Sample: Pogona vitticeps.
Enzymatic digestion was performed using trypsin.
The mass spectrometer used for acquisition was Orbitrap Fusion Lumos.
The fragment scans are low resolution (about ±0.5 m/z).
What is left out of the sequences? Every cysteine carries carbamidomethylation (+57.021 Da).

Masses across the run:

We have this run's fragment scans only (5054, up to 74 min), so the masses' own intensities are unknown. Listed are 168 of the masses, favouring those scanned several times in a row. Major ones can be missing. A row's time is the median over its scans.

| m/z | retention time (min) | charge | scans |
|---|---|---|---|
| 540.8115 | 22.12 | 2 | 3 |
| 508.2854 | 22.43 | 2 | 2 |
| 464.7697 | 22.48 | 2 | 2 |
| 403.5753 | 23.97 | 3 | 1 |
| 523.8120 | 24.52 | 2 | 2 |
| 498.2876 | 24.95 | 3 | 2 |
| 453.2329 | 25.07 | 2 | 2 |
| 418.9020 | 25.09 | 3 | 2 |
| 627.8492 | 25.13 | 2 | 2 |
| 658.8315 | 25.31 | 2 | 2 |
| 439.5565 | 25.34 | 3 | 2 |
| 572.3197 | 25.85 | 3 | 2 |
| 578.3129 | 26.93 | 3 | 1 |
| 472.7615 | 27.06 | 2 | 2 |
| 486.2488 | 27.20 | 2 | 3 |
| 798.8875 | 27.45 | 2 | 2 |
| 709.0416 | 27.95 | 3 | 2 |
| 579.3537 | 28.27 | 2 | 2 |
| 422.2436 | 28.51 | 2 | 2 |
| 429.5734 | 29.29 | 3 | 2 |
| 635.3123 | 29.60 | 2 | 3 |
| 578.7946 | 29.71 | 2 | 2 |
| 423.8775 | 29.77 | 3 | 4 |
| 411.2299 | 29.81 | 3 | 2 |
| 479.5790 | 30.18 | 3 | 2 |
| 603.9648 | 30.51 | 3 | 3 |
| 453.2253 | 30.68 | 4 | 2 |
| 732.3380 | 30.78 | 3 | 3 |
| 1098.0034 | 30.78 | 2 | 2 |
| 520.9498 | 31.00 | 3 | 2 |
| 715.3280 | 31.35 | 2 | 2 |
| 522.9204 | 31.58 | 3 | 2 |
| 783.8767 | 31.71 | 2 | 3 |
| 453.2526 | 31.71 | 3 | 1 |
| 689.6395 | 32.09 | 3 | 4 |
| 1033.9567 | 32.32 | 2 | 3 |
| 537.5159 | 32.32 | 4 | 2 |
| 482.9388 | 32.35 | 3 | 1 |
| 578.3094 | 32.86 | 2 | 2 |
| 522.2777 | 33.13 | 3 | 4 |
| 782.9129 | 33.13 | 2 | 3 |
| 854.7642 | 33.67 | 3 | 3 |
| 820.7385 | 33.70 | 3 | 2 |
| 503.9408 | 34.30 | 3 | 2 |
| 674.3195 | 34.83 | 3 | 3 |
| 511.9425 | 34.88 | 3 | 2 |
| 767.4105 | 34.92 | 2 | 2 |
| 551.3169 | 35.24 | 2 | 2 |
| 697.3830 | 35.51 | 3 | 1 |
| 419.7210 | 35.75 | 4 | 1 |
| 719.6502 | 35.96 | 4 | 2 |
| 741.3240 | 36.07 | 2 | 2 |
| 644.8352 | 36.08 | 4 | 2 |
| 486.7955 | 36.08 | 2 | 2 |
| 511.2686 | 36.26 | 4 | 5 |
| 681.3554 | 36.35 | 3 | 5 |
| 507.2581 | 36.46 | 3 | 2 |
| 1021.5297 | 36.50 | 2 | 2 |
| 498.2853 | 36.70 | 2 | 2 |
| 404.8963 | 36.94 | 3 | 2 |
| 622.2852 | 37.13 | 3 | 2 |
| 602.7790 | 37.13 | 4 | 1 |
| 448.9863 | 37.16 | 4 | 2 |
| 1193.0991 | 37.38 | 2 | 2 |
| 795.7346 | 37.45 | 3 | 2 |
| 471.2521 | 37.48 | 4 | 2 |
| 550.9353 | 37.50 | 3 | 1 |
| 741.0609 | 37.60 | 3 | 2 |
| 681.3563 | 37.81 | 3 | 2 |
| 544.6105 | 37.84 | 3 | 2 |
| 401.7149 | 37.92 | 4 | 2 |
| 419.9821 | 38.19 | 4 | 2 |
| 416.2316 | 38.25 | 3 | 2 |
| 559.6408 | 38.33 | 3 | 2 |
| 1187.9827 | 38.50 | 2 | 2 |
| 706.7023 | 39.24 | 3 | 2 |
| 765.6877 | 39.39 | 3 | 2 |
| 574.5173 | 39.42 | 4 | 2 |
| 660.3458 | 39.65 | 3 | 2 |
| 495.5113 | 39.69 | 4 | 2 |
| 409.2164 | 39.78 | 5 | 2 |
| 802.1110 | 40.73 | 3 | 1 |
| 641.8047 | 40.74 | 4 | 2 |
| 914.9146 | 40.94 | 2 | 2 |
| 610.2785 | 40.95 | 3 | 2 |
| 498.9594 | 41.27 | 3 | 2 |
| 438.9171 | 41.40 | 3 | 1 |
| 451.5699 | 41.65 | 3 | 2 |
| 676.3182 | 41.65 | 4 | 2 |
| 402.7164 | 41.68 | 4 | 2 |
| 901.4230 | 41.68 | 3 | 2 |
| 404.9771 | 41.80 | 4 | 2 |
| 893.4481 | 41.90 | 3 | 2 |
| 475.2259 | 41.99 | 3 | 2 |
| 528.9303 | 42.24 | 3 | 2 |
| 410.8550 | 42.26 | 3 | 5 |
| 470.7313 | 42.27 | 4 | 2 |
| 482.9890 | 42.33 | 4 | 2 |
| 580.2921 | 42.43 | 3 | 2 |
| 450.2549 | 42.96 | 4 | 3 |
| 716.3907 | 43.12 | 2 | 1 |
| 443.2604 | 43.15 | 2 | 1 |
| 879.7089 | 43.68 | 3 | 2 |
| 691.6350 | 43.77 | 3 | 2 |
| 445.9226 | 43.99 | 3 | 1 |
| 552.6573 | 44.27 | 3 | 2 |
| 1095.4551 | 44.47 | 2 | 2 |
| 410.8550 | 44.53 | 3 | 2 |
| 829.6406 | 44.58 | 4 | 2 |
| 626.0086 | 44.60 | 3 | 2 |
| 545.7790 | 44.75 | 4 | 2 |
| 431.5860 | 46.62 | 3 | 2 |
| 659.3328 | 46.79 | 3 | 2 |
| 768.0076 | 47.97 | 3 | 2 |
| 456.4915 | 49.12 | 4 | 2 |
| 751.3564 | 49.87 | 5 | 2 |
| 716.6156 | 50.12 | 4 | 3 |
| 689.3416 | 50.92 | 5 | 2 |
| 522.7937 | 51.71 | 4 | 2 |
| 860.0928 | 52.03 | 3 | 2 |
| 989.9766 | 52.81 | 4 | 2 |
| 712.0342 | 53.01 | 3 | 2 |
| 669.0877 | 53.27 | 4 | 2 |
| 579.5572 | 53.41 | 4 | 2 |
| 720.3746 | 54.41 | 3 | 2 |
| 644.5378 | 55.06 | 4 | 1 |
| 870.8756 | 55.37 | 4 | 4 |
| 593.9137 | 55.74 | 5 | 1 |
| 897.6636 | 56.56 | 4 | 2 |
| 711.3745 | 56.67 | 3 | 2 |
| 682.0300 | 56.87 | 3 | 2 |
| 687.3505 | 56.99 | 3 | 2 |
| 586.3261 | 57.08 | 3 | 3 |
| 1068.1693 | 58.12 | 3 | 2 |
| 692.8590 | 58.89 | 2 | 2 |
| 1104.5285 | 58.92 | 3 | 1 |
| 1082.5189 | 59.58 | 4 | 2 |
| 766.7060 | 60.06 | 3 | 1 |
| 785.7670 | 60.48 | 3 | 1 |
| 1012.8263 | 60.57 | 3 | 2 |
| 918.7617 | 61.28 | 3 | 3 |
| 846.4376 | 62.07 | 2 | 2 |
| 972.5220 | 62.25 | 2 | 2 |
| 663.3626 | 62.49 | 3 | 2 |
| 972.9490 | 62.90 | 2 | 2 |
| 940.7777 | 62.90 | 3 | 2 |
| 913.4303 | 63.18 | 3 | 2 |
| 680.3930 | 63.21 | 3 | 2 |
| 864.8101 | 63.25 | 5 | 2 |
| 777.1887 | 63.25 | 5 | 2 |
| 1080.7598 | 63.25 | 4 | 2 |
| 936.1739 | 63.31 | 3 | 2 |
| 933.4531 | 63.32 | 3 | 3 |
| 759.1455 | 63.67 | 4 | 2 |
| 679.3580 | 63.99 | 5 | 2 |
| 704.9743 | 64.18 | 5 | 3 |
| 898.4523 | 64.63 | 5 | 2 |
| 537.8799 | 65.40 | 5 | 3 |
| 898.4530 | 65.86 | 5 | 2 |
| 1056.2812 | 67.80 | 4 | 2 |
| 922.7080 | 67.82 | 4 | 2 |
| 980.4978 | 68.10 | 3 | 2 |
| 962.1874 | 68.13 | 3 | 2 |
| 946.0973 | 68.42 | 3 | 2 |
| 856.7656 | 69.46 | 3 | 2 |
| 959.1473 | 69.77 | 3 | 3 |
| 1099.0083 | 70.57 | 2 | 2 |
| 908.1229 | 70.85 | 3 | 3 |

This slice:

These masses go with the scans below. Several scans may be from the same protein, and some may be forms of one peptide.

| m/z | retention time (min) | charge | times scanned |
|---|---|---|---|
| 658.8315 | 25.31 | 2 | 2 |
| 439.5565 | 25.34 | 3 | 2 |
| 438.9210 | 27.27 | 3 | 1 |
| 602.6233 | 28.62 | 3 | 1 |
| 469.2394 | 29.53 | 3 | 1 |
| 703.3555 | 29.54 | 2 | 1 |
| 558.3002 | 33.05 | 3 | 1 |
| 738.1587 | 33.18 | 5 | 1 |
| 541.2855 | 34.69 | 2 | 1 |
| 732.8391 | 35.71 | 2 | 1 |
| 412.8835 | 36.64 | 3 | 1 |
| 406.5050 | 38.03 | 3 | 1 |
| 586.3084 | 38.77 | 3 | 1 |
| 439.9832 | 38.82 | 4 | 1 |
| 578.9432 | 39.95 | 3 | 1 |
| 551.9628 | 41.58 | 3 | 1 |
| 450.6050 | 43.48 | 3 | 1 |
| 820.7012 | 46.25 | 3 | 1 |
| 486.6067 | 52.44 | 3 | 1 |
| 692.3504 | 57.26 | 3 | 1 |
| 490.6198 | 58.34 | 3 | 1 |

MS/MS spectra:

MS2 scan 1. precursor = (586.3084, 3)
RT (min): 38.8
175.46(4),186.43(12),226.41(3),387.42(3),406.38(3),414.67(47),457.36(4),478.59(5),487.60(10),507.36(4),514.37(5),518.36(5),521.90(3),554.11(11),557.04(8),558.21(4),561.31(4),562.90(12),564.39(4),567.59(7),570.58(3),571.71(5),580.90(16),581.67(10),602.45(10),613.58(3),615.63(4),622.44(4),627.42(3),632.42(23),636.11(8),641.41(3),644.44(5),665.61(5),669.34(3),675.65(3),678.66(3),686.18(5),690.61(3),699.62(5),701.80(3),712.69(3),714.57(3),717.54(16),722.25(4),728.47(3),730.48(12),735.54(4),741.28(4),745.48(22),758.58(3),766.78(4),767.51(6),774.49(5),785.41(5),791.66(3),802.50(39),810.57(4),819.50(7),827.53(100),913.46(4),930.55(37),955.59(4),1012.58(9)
Best hit: RTEMNIGKPQDQALR - confident, 99%
Source protein: Septin-9 isoform X1 (SEPTIN9, A0A6J0T3T9)
Fragment matches: 602.45 -> y5 | 730.48 -> y6 | 827.53 -> y7 | 955.59 -> y8 | 1012.58 -> y9 | 387.42 -> b3 | 518.36 -> b4 | 632.42 -> b5 | 745.48 -> b6 | 802.50 -> b7 | 930.55 -> b8 | 514.37 -> b9^2+ | 735.54 -> b13^2+ | 728.47 -> b6-NH3 | 717.54 -> a6

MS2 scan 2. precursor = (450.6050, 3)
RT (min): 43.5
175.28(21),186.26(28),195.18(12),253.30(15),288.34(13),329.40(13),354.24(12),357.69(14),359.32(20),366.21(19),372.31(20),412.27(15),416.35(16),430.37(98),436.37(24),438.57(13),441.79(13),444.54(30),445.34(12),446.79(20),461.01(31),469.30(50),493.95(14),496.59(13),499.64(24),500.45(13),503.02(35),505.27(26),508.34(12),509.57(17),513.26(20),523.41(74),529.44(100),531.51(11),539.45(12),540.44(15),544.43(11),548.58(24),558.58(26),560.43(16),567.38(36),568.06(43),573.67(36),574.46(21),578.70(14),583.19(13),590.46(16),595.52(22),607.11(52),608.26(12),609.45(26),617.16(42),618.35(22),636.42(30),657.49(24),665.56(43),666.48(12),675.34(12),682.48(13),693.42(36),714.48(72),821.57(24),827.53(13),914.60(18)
Best hit: HGLQSLGKVAIAR - confident, 99%
Source protein: Protein PRRC2A (PRRC2A, A0ABM5FIB8)
Fragment matches: 175.28 -> y1 | 359.32 -> y3 | 430.37 -> y4 | 529.44 -> y5 | 657.49 -> y6 | 329.40 -> y6^2+ | 714.48 -> y7 | 914.60 -> y9 | 578.70 -> y11^2+ | 607.11 -> y12^2+ | 195.18 -> b2 | 436.37 -> b4 | 523.41 -> b5 | 636.42 -> b6 | 693.42 -> b7 | 821.57 -> b8 | 461.01 -> b9^2+ | 496.59 -> b10^2+

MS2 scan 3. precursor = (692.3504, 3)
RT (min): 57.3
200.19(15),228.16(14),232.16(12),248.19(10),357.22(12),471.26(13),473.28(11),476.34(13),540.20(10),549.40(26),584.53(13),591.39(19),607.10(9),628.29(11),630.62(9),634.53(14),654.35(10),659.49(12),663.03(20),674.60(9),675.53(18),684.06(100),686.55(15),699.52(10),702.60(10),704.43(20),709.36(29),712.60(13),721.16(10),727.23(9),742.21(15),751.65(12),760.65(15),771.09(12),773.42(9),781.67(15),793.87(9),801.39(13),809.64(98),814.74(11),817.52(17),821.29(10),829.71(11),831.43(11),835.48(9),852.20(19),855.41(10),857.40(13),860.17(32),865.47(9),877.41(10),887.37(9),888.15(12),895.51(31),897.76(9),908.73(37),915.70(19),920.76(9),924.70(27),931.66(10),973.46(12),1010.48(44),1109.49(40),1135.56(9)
Best hit: NLETPPCKNGFLLDGFPR - confident, 99%
Source protein: Adenylate kinase 2, mitochondrial (AK2, A0A6J0U8C5)
Fragment matches: 476.34 -> y4 | 591.39 -> y5 | 704.43 -> y6 | 817.52 -> y7 | 1135.56 -> y10 | 712.60 -> y12^2+ | 809.64 -> y14^2+ | 860.17 -> y15^2+ | 924.70 -> y16^2+ | 228.16 -> b2 | 357.22 -> b3 | 200.19 -> a2

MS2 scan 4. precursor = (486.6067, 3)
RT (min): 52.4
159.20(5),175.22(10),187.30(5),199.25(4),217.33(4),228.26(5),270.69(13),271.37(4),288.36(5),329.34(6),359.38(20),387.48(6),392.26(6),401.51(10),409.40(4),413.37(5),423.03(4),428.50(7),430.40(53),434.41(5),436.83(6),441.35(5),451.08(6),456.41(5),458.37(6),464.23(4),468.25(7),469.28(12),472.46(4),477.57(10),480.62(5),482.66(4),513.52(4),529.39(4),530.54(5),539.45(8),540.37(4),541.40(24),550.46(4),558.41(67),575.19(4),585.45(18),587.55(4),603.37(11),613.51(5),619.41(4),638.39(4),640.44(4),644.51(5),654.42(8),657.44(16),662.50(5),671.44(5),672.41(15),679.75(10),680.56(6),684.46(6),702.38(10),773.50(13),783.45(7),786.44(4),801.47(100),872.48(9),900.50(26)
Best hit: VSRLESEVQAAIR - confident, 99%
Source protein: Sidoreflexin (SFXN3, A0ABM5G269)
Fragment matches: 175.22 -> y1 | 288.36 -> y2 | 359.38 -> y3 | 430.40 -> y4 | 558.41 -> y5 | 657.44 -> y6 | 329.34 -> y6^2+ | 786.44 -> y7 | 679.75 -> y12^2+ | 187.30 -> b2 | 456.41 -> b4 | 585.45 -> b5 | 672.41 -> b6 | 801.47 -> b7 | 401.51 -> b7^2+ | 900.50 -> b8 | 654.42 -> b6-H2O | 783.45 -> b7-H2O | 159.20 -> a2 | 773.50 -> a7 | 541.40 -> y5-NH3 or b10-H2O^2+

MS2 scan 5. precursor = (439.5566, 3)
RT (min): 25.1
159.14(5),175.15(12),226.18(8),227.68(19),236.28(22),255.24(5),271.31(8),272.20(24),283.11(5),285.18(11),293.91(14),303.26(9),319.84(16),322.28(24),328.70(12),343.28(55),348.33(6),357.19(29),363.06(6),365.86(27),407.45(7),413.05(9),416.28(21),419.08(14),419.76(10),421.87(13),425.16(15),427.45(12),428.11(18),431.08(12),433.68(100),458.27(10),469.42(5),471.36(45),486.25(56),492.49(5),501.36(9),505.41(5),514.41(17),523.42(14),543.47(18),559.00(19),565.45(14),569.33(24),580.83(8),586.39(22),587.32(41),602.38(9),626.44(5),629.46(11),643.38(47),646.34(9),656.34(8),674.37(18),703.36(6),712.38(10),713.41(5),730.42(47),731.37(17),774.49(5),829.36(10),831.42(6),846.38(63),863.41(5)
Best hit: RAEETSGDKAPR - confident, 99%
Source protein: Protein PRRC2A (PRRC2A, A0ABM5FIB8)
Fragment matches: 175.15 -> y1 | 272.20 -> y2 | 343.28 -> y3 | 471.36 -> y4 | 236.28 -> y4^2+ | 586.39 -> y5 | 643.38 -> y6 | 322.28 -> y6^2+ | 730.42 -> y7 | 365.86 -> y7^2+ | 831.42 -> y8 | 416.28 -> y8^2+ | 580.83 -> y11^2+ | 357.19 -> b3 | 486.25 -> b4 | 587.32 -> b5 | 674.37 -> b6 | 846.38 -> b8 | 523.42 -> b10^2+ | 255.24 -> y2-NH3 | 626.44 -> y6-NH3 | 656.34 -> b6-H2O | 328.70 -> b6-H2O^2+ | 514.41 -> b10-H2O^2+ | 458.27 -> a4 | 569.33 -> b5-H2O or y5-NH3 | 433.68 -> precursor-H2O^3+

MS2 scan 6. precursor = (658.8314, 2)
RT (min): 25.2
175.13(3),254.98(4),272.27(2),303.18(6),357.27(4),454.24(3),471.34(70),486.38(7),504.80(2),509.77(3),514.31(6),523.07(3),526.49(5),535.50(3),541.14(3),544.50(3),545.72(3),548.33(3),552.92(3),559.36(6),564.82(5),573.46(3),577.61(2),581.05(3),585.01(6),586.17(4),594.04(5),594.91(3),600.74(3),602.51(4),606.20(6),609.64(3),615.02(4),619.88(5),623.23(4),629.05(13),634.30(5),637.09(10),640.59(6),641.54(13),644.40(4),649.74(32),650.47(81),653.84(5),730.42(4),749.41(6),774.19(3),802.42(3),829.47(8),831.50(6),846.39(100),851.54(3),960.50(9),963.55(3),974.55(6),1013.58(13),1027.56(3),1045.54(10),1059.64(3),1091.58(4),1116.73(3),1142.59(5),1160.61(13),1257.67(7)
Same neutral mass as scan 5, at another charge and at about the same time. The peaks in common include that scan's b3, b4, b8, y1, y2, y4, y7 and y8.
Best hit: RAEETSGDKAPR - confident, 99%
Source protein: Protein PRRC2A (PRRC2A, A0ABM5FIB8)
Fragment matches: 175.13 -> y1 | 272.27 -> y2 | 471.34 -> y4 | 730.42 -> y7 | 831.50 -> y8 | 960.50 -> y9 | 1160.61 -> y11 | 357.27 -> b3 | 486.38 -> b4 | 846.39 -> b8 | 974.55 -> b9 | 1045.54 -> b10 | 454.24 -> y4-NH3 | 829.47 -> b8-NH3 | 1027.56 -> b10-H2O | 559.36 -> a5 | 649.74 -> precursor-H2O^2+

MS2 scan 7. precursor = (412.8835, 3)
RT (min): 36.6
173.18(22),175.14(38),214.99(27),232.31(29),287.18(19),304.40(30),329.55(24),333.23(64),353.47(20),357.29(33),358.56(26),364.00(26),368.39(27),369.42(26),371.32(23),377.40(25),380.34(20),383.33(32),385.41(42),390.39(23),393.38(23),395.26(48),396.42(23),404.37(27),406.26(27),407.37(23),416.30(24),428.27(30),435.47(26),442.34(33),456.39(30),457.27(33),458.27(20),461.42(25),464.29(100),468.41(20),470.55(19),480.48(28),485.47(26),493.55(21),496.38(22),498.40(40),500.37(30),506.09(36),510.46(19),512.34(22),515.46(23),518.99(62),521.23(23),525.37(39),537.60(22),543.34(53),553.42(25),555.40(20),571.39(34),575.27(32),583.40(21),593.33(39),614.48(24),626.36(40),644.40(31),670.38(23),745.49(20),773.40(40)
Best hit: LRSVSTEMTGR - confident, 99%
Source protein: Uncharacterized protein isoform X1 (LOC110072577, A0ABM5ELG3)
Fragment matches: 175.14 -> y1 | 232.31 -> y2 | 333.23 -> y3 | 464.29 -> y4 | 593.33 -> y5 | 357.29 -> b3 | 456.39 -> b4 | 543.34 -> b5 | 644.40 -> b6 | 773.40 -> b7

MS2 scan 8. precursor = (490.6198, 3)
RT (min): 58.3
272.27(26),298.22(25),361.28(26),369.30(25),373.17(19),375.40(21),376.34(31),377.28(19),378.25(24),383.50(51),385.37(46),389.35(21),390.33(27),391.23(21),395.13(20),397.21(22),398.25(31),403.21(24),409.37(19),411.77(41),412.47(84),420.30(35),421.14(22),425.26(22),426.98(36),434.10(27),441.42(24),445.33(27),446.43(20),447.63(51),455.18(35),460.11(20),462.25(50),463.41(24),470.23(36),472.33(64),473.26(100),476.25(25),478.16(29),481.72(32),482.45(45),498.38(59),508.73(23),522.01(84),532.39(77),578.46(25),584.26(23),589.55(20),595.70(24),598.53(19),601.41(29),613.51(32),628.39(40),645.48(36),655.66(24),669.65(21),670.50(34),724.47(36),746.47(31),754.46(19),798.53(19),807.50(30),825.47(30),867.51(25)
Best hit: RDIIPETLFIPR - confident, 99%
Source protein: Cadherin-10 isoform X1 (CDH10, A0A6J0UFL5)
Fragment matches: 272.27 -> y2 | 385.37 -> y3 | 532.39 -> y4 | 645.48 -> y5 | 746.47 -> y6 | 498.38 -> b4 | 298.22 -> b5^2+ | 724.47 -> b6 | 825.47 -> b7 | 807.50 -> b7-H2O

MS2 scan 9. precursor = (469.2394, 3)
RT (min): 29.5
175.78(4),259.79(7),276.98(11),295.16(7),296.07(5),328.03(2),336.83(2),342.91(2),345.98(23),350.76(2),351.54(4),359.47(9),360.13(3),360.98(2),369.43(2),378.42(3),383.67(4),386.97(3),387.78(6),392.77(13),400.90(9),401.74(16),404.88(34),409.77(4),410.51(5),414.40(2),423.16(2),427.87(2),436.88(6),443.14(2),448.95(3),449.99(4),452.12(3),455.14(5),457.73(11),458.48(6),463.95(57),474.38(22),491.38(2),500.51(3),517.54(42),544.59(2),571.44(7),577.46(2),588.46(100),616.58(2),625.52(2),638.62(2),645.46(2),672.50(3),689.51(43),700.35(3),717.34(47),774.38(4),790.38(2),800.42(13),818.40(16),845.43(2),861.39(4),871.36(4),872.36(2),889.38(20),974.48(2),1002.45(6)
Best hit: RSDDNETALKTR - confident, 99%
Source protein: Adenylate kinase 2, mitochondrial (AK2, A0A6J0U8C5)
Fragment matches: 517.54 -> y4 | 588.46 -> y5 | 689.51 -> y6 | 625.52 -> y11^2+ | 474.38 -> b4 | 717.34 -> b6 | 359.47 -> b6^2+ | 889.38 -> b8 | 1002.45 -> b9 | 457.73 -> y8-H2O^2+ | 400.90 -> b7-H2O^2+ or y7-H2O^2+ | 800.42 -> b7-H2O or y7-H2O | 818.40 -> b7 or y7

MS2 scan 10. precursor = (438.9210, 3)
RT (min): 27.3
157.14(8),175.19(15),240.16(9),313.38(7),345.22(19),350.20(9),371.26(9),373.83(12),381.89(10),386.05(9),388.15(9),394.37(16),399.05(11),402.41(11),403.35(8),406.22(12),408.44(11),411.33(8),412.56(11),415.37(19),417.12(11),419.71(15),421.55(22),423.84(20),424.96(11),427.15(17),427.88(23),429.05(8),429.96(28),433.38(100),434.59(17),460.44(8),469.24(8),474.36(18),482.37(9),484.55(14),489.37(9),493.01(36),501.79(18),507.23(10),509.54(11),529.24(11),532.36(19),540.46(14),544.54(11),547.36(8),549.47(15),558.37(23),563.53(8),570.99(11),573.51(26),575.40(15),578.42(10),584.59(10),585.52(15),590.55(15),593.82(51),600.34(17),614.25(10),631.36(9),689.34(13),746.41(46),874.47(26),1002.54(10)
Best hit: KAIQKGNTEVAR - confident, 99%
Source protein: Charged multivesicular body protein 1B2 (LOC110086647, A0ABM5EWV1)
Fragment matches: 175.19 -> y1 | 474.36 -> y4 | 575.40 -> y5 | 689.34 -> y6 | 746.41 -> y7 | 373.83 -> y7^2+ | 874.47 -> y8 | 1002.54 -> y9 | 501.79 -> y9^2+ | 593.82 -> y11^2+ | 313.38 -> b3 | 421.55 -> b8^2+ | 570.99 -> b11^2+ | 493.01 -> y9-H2O^2+ | 345.22 -> y3 or y6^2+ | 558.37 -> y10^2+ or y5-NH3 | 433.38 -> precursor-H2O^3+

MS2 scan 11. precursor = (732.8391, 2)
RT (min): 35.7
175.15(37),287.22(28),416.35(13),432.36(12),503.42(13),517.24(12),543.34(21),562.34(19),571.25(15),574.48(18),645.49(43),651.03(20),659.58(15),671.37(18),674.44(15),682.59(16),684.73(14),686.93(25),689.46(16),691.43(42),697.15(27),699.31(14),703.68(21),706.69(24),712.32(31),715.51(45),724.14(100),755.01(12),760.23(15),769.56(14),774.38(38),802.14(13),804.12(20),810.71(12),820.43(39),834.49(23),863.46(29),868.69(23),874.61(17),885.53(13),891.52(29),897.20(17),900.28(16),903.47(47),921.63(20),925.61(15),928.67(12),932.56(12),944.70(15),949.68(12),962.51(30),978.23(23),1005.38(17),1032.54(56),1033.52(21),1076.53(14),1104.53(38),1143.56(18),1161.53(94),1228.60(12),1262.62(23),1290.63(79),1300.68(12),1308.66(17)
Best hit: FREEEEAAAAGER - confident, 99%
Source protein: Cilia- and flagella-associated protein 418 (CFAP418, A0A6J0SXG2)
Fragment matches: 175.15 -> y1 | 432.36 -> y4 | 503.42 -> y5 | 574.48 -> y6 | 645.49 -> y7 | 774.38 -> y8 | 903.47 -> y9 | 1032.54 -> y10 | 1161.53 -> y11 | 659.58 -> y12^2+ | 562.34 -> b4 | 691.43 -> b5 | 820.43 -> b6 | 891.52 -> b7 | 962.51 -> b8 | 1104.53 -> b10 | 1290.63 -> b12 | 1300.68 -> y12-NH3 | 416.35 -> b3-NH3 | 863.46 -> a7 | 1076.53 -> a10 | 1262.62 -> a12 | 287.22 -> b2-NH3 or y2-NH3 | 1143.56 -> b11-H2O or y11-H2O | 724.14 -> precursor-H2O^2+

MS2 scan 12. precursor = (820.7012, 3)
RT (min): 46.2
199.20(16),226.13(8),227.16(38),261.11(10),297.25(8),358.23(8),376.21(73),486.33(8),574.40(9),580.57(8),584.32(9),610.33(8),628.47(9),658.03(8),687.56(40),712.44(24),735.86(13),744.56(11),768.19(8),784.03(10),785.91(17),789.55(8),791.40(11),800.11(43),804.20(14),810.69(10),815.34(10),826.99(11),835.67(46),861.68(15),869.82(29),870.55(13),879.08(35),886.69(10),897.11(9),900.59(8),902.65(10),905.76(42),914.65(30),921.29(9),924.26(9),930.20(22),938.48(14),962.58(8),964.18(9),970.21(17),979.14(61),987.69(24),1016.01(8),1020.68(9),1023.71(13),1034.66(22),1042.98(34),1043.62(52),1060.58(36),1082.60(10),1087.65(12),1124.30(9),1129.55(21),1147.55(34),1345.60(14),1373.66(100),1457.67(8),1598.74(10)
Best hit: TNFHQRFESPEPQASAEQPEM - confident, 99%
Source protein: Vacuolar protein sorting-associated protein 26A isoform X1 (VPS26A, A0ABM5G0X5)
Fragment matches: 376.21 -> y3 | 791.40 -> y7 | 1087.65 -> y10 | 628.47 -> b5 | 1060.58 -> b8 | 1147.55 -> b9 | 574.40 -> b9^2+ | 1373.66 -> b11 | 687.56 -> b11^2+ | 735.86 -> b12^2+ | 1598.74 -> b13 | 800.11 -> b13^2+ | 835.67 -> b14^2+ | 879.08 -> b15^2+ | 914.65 -> b16^2+ | 979.14 -> b17^2+ | 1042.98 -> b18^2+ | 261.11 -> y2-H2O | 358.23 -> y3-H2O | 486.33 -> y4-H2O | 199.20 -> b2-NH3 | 1129.55 -> b9-H2O | 970.21 -> b17-H2O^2+ | 1082.60 -> b19-H2O^2+

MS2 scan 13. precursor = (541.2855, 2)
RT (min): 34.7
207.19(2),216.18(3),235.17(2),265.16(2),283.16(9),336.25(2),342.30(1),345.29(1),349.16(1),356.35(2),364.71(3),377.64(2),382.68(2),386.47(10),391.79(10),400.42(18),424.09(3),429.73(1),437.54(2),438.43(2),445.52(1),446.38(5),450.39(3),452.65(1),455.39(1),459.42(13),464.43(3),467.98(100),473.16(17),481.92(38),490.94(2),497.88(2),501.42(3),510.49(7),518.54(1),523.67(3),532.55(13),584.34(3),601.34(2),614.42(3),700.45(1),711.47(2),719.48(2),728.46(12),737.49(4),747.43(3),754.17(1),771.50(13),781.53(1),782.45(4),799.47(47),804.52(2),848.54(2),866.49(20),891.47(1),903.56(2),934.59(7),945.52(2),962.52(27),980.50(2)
Best hit: SKERLNAYT - confident, 99%
Source protein: Neuronal membrane glycoprotein M6-a (GPM6A, A0A6J0ULF5)
Fragment matches: 283.16 -> y2 | 737.49 -> y6 | 866.49 -> y7 | 216.18 -> b2 | 501.42 -> b4 | 614.42 -> b5 | 728.46 -> b6 | 799.47 -> b7 | 400.42 -> b7^2+ | 962.52 -> b8 | 481.92 -> b8^2+ | 265.16 -> y2-H2O | 711.47 -> b6-NH3 | 782.45 -> b7-NH3 | 771.50 -> a7 | 934.59 -> a8 | 532.55 -> precursor-H2O^2+

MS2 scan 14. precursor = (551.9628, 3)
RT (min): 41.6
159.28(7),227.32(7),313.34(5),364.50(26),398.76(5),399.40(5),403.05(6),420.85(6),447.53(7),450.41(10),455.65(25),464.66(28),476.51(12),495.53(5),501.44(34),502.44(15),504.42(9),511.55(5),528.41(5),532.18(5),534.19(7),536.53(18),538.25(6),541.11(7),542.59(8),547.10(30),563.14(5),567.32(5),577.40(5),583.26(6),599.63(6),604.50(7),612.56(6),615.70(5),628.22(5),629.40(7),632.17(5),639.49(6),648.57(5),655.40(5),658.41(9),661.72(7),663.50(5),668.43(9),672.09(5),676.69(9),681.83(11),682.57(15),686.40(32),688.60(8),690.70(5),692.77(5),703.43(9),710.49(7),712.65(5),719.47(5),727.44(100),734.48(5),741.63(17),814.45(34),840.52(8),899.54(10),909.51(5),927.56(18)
Best hit: RMDVPSKIPEPTQR - confident, 99%
Source protein: Septin-9 isoform X1 (SEPTIN9, A0A6J0T3T9)
Fragment matches: 501.44 -> y4 | 727.44 -> y6 | 364.50 -> y6^2+ | 840.52 -> y7 | 420.85 -> y7^2+ | 528.41 -> y9^2+ | 686.40 -> b6 | 814.45 -> b7 | 927.56 -> b8 | 464.66 -> b8^2+ | 676.69 -> b12^2+ | 909.51 -> b8-H2O | 658.41 -> a6 | 502.44 -> y4 isotope

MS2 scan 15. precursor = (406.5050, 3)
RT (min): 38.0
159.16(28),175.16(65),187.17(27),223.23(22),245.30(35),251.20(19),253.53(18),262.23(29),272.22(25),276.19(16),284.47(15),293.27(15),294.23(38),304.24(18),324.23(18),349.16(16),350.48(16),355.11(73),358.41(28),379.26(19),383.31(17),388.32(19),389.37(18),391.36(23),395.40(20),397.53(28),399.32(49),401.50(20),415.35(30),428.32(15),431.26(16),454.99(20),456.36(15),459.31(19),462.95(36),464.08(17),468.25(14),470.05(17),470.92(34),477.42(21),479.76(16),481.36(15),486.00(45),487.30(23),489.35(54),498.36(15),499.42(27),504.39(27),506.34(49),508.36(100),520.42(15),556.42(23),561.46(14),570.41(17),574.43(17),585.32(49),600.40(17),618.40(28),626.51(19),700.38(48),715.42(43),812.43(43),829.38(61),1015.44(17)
Best hit: AMGEEDWHSR - confident, 99%
Source protein: Neural cell adhesion molecule 1 isoform X1 (NCAM1, A0ABM5EQI5)
Fragment matches: 175.16 -> y1 | 262.23 -> y2 | 399.32 -> y3 | 585.32 -> y4 | 293.27 -> y4^2+ | 700.38 -> y5 | 829.38 -> y6 | 415.35 -> y6^2+ | 479.76 -> y7^2+ | 1015.44 -> y8 | 508.36 -> y8^2+ | 159.16 -> imm. W

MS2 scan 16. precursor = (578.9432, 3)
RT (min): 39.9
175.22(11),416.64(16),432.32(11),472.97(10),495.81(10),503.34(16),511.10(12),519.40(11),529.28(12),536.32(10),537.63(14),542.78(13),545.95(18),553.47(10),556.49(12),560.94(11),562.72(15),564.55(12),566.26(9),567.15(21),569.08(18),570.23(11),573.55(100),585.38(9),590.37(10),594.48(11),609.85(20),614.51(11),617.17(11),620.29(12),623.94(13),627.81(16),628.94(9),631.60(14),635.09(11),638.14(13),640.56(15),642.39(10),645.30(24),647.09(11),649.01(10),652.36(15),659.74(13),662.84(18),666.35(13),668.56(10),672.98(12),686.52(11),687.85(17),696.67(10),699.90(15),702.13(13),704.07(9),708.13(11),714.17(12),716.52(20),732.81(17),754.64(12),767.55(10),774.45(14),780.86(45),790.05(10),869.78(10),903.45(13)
Compared with scan 11, the neutral mass is about 270.14 Da heavier. The peaks in common include that scan's y1, y4, y5, y7, y8 and y9.
Best hit: NRFREEEEAAAAGER - confident, 99%
Source protein: Cilia- and flagella-associated protein 418 (CFAP418, A0A6J0SXG2)
Fragment matches: 175.22 -> y1 | 432.32 -> y4 | 503.34 -> y5 | 645.30 -> y7 | 774.45 -> y8 | 903.45 -> y9 | 732.81 -> y13^2+ | 545.95 -> b8^2+ | 617.17 -> b10^2+ | 652.36 -> b11^2+ | 687.85 -> b12^2+ | 716.52 -> b13^2+ | 780.86 -> b14^2+

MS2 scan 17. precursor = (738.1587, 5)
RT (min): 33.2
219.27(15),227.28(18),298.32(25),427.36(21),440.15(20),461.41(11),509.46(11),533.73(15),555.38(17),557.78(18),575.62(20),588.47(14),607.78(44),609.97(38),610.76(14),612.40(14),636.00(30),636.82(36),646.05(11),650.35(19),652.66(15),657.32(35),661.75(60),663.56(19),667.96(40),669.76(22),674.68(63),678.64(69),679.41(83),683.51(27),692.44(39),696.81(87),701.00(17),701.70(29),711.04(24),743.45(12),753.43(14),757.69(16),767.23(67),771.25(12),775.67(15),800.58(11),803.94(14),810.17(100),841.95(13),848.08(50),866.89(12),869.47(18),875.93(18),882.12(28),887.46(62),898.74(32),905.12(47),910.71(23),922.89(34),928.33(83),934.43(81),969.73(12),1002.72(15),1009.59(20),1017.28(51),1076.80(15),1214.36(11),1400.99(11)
Best hit: no reliable match

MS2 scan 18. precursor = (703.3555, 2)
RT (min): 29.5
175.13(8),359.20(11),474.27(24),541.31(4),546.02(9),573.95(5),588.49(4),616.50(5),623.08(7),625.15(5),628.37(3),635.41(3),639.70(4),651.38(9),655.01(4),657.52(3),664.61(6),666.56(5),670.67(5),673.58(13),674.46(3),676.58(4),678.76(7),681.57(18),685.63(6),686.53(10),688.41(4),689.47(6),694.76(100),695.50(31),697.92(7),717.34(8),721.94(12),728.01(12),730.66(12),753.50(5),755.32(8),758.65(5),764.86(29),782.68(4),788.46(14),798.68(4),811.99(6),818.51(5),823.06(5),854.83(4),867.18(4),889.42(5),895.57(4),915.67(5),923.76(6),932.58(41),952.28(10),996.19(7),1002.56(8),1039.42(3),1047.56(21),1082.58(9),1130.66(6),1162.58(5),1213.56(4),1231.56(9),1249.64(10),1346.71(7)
The same neutral mass as scan 9, at another charge and at about the same time. Recurring here: scan 9's b4, b6, b8, b9, y5 and y6.
Best hit: RSDDNETALKTR - confident, 99%
Source protein: Adenylate kinase 2, mitochondrial (AK2, A0A6J0U8C5)
Fragment matches: 175.13 -> y1 | 588.49 -> y5 | 689.47 -> y6 | 932.58 -> y8 | 1047.56 -> y9 | 1162.58 -> y10 | 1249.64 -> y11 | 359.20 -> b3 | 474.27 -> b4 | 717.34 -> b6 | 889.42 -> b8 | 1002.56 -> b9 | 1130.66 -> b10 | 1231.56 -> b11 | 1213.56 -> b11-H2O | 694.76 -> precursor-H2O^2+

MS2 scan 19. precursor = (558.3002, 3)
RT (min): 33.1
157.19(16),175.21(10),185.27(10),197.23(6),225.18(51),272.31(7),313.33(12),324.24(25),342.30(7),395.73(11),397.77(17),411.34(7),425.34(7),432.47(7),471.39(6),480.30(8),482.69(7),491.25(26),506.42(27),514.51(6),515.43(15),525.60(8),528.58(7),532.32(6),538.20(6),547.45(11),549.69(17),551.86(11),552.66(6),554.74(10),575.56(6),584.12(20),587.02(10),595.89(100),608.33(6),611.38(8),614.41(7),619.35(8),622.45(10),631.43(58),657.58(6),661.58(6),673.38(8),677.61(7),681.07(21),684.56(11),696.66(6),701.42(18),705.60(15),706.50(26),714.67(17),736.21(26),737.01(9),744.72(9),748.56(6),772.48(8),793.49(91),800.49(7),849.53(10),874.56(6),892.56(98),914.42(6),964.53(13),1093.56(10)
Best hit: ALQVAPEDTSTKKER - confident, 99%
Source protein: dual-specificity kinase (LOC110089670, A0A6J0V8L7)
Fragment matches: 175.21 -> y1 | 661.58 -> y5 | 748.56 -> y6 | 849.53 -> y7 | 425.34 -> y7^2+ | 964.53 -> y8 | 482.69 -> y8^2+ | 1093.56 -> y9 | 547.45 -> y9^2+ | 595.89 -> y10^2+ | 397.77 -> y10^3+ | 631.43 -> y11^2+ | 681.07 -> y12^2+ | 744.72 -> y13^2+ | 185.27 -> b2 | 313.33 -> b3 | 587.02 -> y10-H2O^2+ | 622.45 -> y11-H2O^2+

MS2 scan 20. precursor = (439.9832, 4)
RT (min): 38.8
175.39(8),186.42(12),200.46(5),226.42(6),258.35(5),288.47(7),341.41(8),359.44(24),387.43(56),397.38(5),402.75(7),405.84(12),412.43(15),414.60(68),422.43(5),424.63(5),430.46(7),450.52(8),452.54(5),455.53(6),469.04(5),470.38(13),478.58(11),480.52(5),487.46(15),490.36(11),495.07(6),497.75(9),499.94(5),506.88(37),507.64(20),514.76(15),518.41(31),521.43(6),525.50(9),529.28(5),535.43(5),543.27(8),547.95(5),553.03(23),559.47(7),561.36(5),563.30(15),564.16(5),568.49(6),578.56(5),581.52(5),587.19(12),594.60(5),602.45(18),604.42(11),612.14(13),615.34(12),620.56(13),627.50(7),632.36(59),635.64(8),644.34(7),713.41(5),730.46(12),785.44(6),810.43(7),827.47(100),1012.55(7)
The same neutral mass as scan 1, in a different charge state and at about the same time. Shared peaks include scan 1's b3, b4, b5, b9^2+, y5, y6 and y7.
Best hit: RTEMNIGKPQDQALR - confident, 99%
Source protein: Septin-9 isoform X1 (SEPTIN9, A0A6J0T3T9)
Fragment matches: 175.39 -> y1 | 288.47 -> y2 | 359.44 -> y3 | 487.46 -> y4 | 602.45 -> y5 | 730.46 -> y6 | 827.47 -> y7 | 414.60 -> y7^2+ | 478.58 -> y8^2+ | 506.88 -> y9^2+ | 563.30 -> y10^2+ | 620.56 -> y11^2+ | 258.35 -> b2 | 387.43 -> b3 | 518.41 -> b4 | 632.36 -> b5 | 514.76 -> b9^2+ | 578.56 -> b10^2+ | 341.41 -> y3-H2O | 470.38 -> y4-NH3 | 615.34 -> b5-NH3 | 785.44 -> b7-NH3 | 490.36 -> a4 | 604.42 -> a5

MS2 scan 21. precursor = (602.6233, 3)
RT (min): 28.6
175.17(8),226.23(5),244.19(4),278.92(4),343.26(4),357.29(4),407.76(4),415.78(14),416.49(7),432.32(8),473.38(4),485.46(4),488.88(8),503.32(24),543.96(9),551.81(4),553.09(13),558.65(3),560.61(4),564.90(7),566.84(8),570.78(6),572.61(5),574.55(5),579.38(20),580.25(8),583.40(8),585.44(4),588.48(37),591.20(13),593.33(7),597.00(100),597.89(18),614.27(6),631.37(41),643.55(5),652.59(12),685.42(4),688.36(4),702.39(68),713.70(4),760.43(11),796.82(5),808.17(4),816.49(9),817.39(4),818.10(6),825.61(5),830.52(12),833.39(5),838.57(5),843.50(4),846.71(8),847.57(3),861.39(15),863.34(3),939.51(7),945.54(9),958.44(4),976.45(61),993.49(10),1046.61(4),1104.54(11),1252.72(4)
Best hit: LSRQDCTDKAQAQER - confident, 99%
Source protein: Cilia- and flagella-associated protein 418 (CFAP418, A0A6J0SXG2)
Fragment matches: 175.17 -> y1 | 432.32 -> y3 | 503.32 -> y4 | 631.37 -> y5 | 702.39 -> y6 | 830.52 -> y7 | 415.78 -> y7^2+ | 945.54 -> y8 | 473.38 -> y8^2+ | 1046.61 -> y9 | 846.71 -> y14^2+ | 357.29 -> b3 | 485.46 -> b4 | 760.43 -> b6 | 861.39 -> b7 | 976.45 -> b8 | 488.88 -> b8^2+ | 1104.54 -> b9 | 553.09 -> b9^2+ | 588.48 -> b10^2+ | 652.59 -> b11^2+ | 816.49 -> b14^2+ | 685.42 -> y6-NH3 | 583.40 -> b5-NH3 | 843.50 -> b7-H2O | 958.44 -> b8-H2O | 543.96 -> b9-H2O^2+ | 579.38 -> b10-H2O^2+ | 597.00 -> precursor-H2O^3+

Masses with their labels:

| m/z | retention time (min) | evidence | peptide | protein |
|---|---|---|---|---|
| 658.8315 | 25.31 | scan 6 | RAEETSGDKAPR | PRRC2A |
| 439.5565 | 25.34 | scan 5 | RAEETSGDKAPR | PRRC2A |
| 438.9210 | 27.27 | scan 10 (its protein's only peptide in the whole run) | KAIQKGNTEVAR | Charged multivesicular body protein 1B2 (A0ABM5EWV1) (rests on one peptide) |
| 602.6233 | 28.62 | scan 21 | LSRQDCTDKAQAQER | CFAP418 |
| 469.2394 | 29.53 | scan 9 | RSDDNETALKTR | AK2 |
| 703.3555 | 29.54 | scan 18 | RSDDNETALKTR | AK2 |
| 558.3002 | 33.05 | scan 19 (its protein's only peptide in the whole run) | ALQVAPEDTSTKKER | dual-specificity kinase (A0A6J0V8L7) (rests on one peptide) |
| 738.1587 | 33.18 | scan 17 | no label | - |
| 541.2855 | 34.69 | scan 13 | SKERLNAYT | GPM6A |
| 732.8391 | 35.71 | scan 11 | FREEEEAAAAGER | CFAP418 |
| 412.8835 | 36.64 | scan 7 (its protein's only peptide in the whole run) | LRSVSTEMTGR | Uncharacterized protein isoform X1 (A0ABM5ELG3) (rests on one peptide) |
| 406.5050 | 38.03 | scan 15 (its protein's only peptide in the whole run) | AMGEEDWHSR | NCAM1 (rests on one peptide) |
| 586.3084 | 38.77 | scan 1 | RTEMNIGKPQDQALR | SEPTIN9 |
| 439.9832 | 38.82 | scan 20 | RTEMNIGKPQDQALR | SEPTIN9 |
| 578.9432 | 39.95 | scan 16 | NRFREEEEAAAAGER | CFAP418 |
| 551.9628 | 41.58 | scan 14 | RMDVPSKIPEPTQR | SEPTIN9 |
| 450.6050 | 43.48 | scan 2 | HGLQSLGKVAIAR | PRRC2A |
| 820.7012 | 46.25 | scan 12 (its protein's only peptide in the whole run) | TNFHQRFESPEPQASAEQPEM | VPS26A (rests on one peptide) |
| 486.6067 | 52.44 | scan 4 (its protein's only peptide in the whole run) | VSRLESEVQAAIR | SFXN3 (rests on one peptide) |
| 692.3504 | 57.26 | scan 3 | NLETPPCKNGFLLDGFPR | AK2 |
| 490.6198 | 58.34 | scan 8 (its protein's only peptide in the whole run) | RDIIPETLFIPR | CDH10 (rests on one peptide) |

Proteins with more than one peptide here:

- Scans 1, 14 and 20: 2 peptides of Septin-9 isoform X1 (SEPTIN9, A0A6J0T3T9). These scans cover residues 151-179 of its 594 residues.
- Scans 2, 5 and 6: 2 peptides of Protein PRRC2A (PRRC2A, A0ABM5FIB8). These scans cover residues 42-54 and 980-991 of its 2294 residues.
- Scans 3, 9 and 18: 2 peptides of Adenylate kinase 2, mitochondrial (AK2, A0A6J0U8C5). These scans cover residues 91-108 and 180-191 of its 244 residues.
- Scans 11, 16 and 21: 3 peptides of Cilia- and flagella-associated protein 418 (CFAP418, A0A6J0SXG2). These scans cover residues 19-33 and 36-50 of its 215 residues.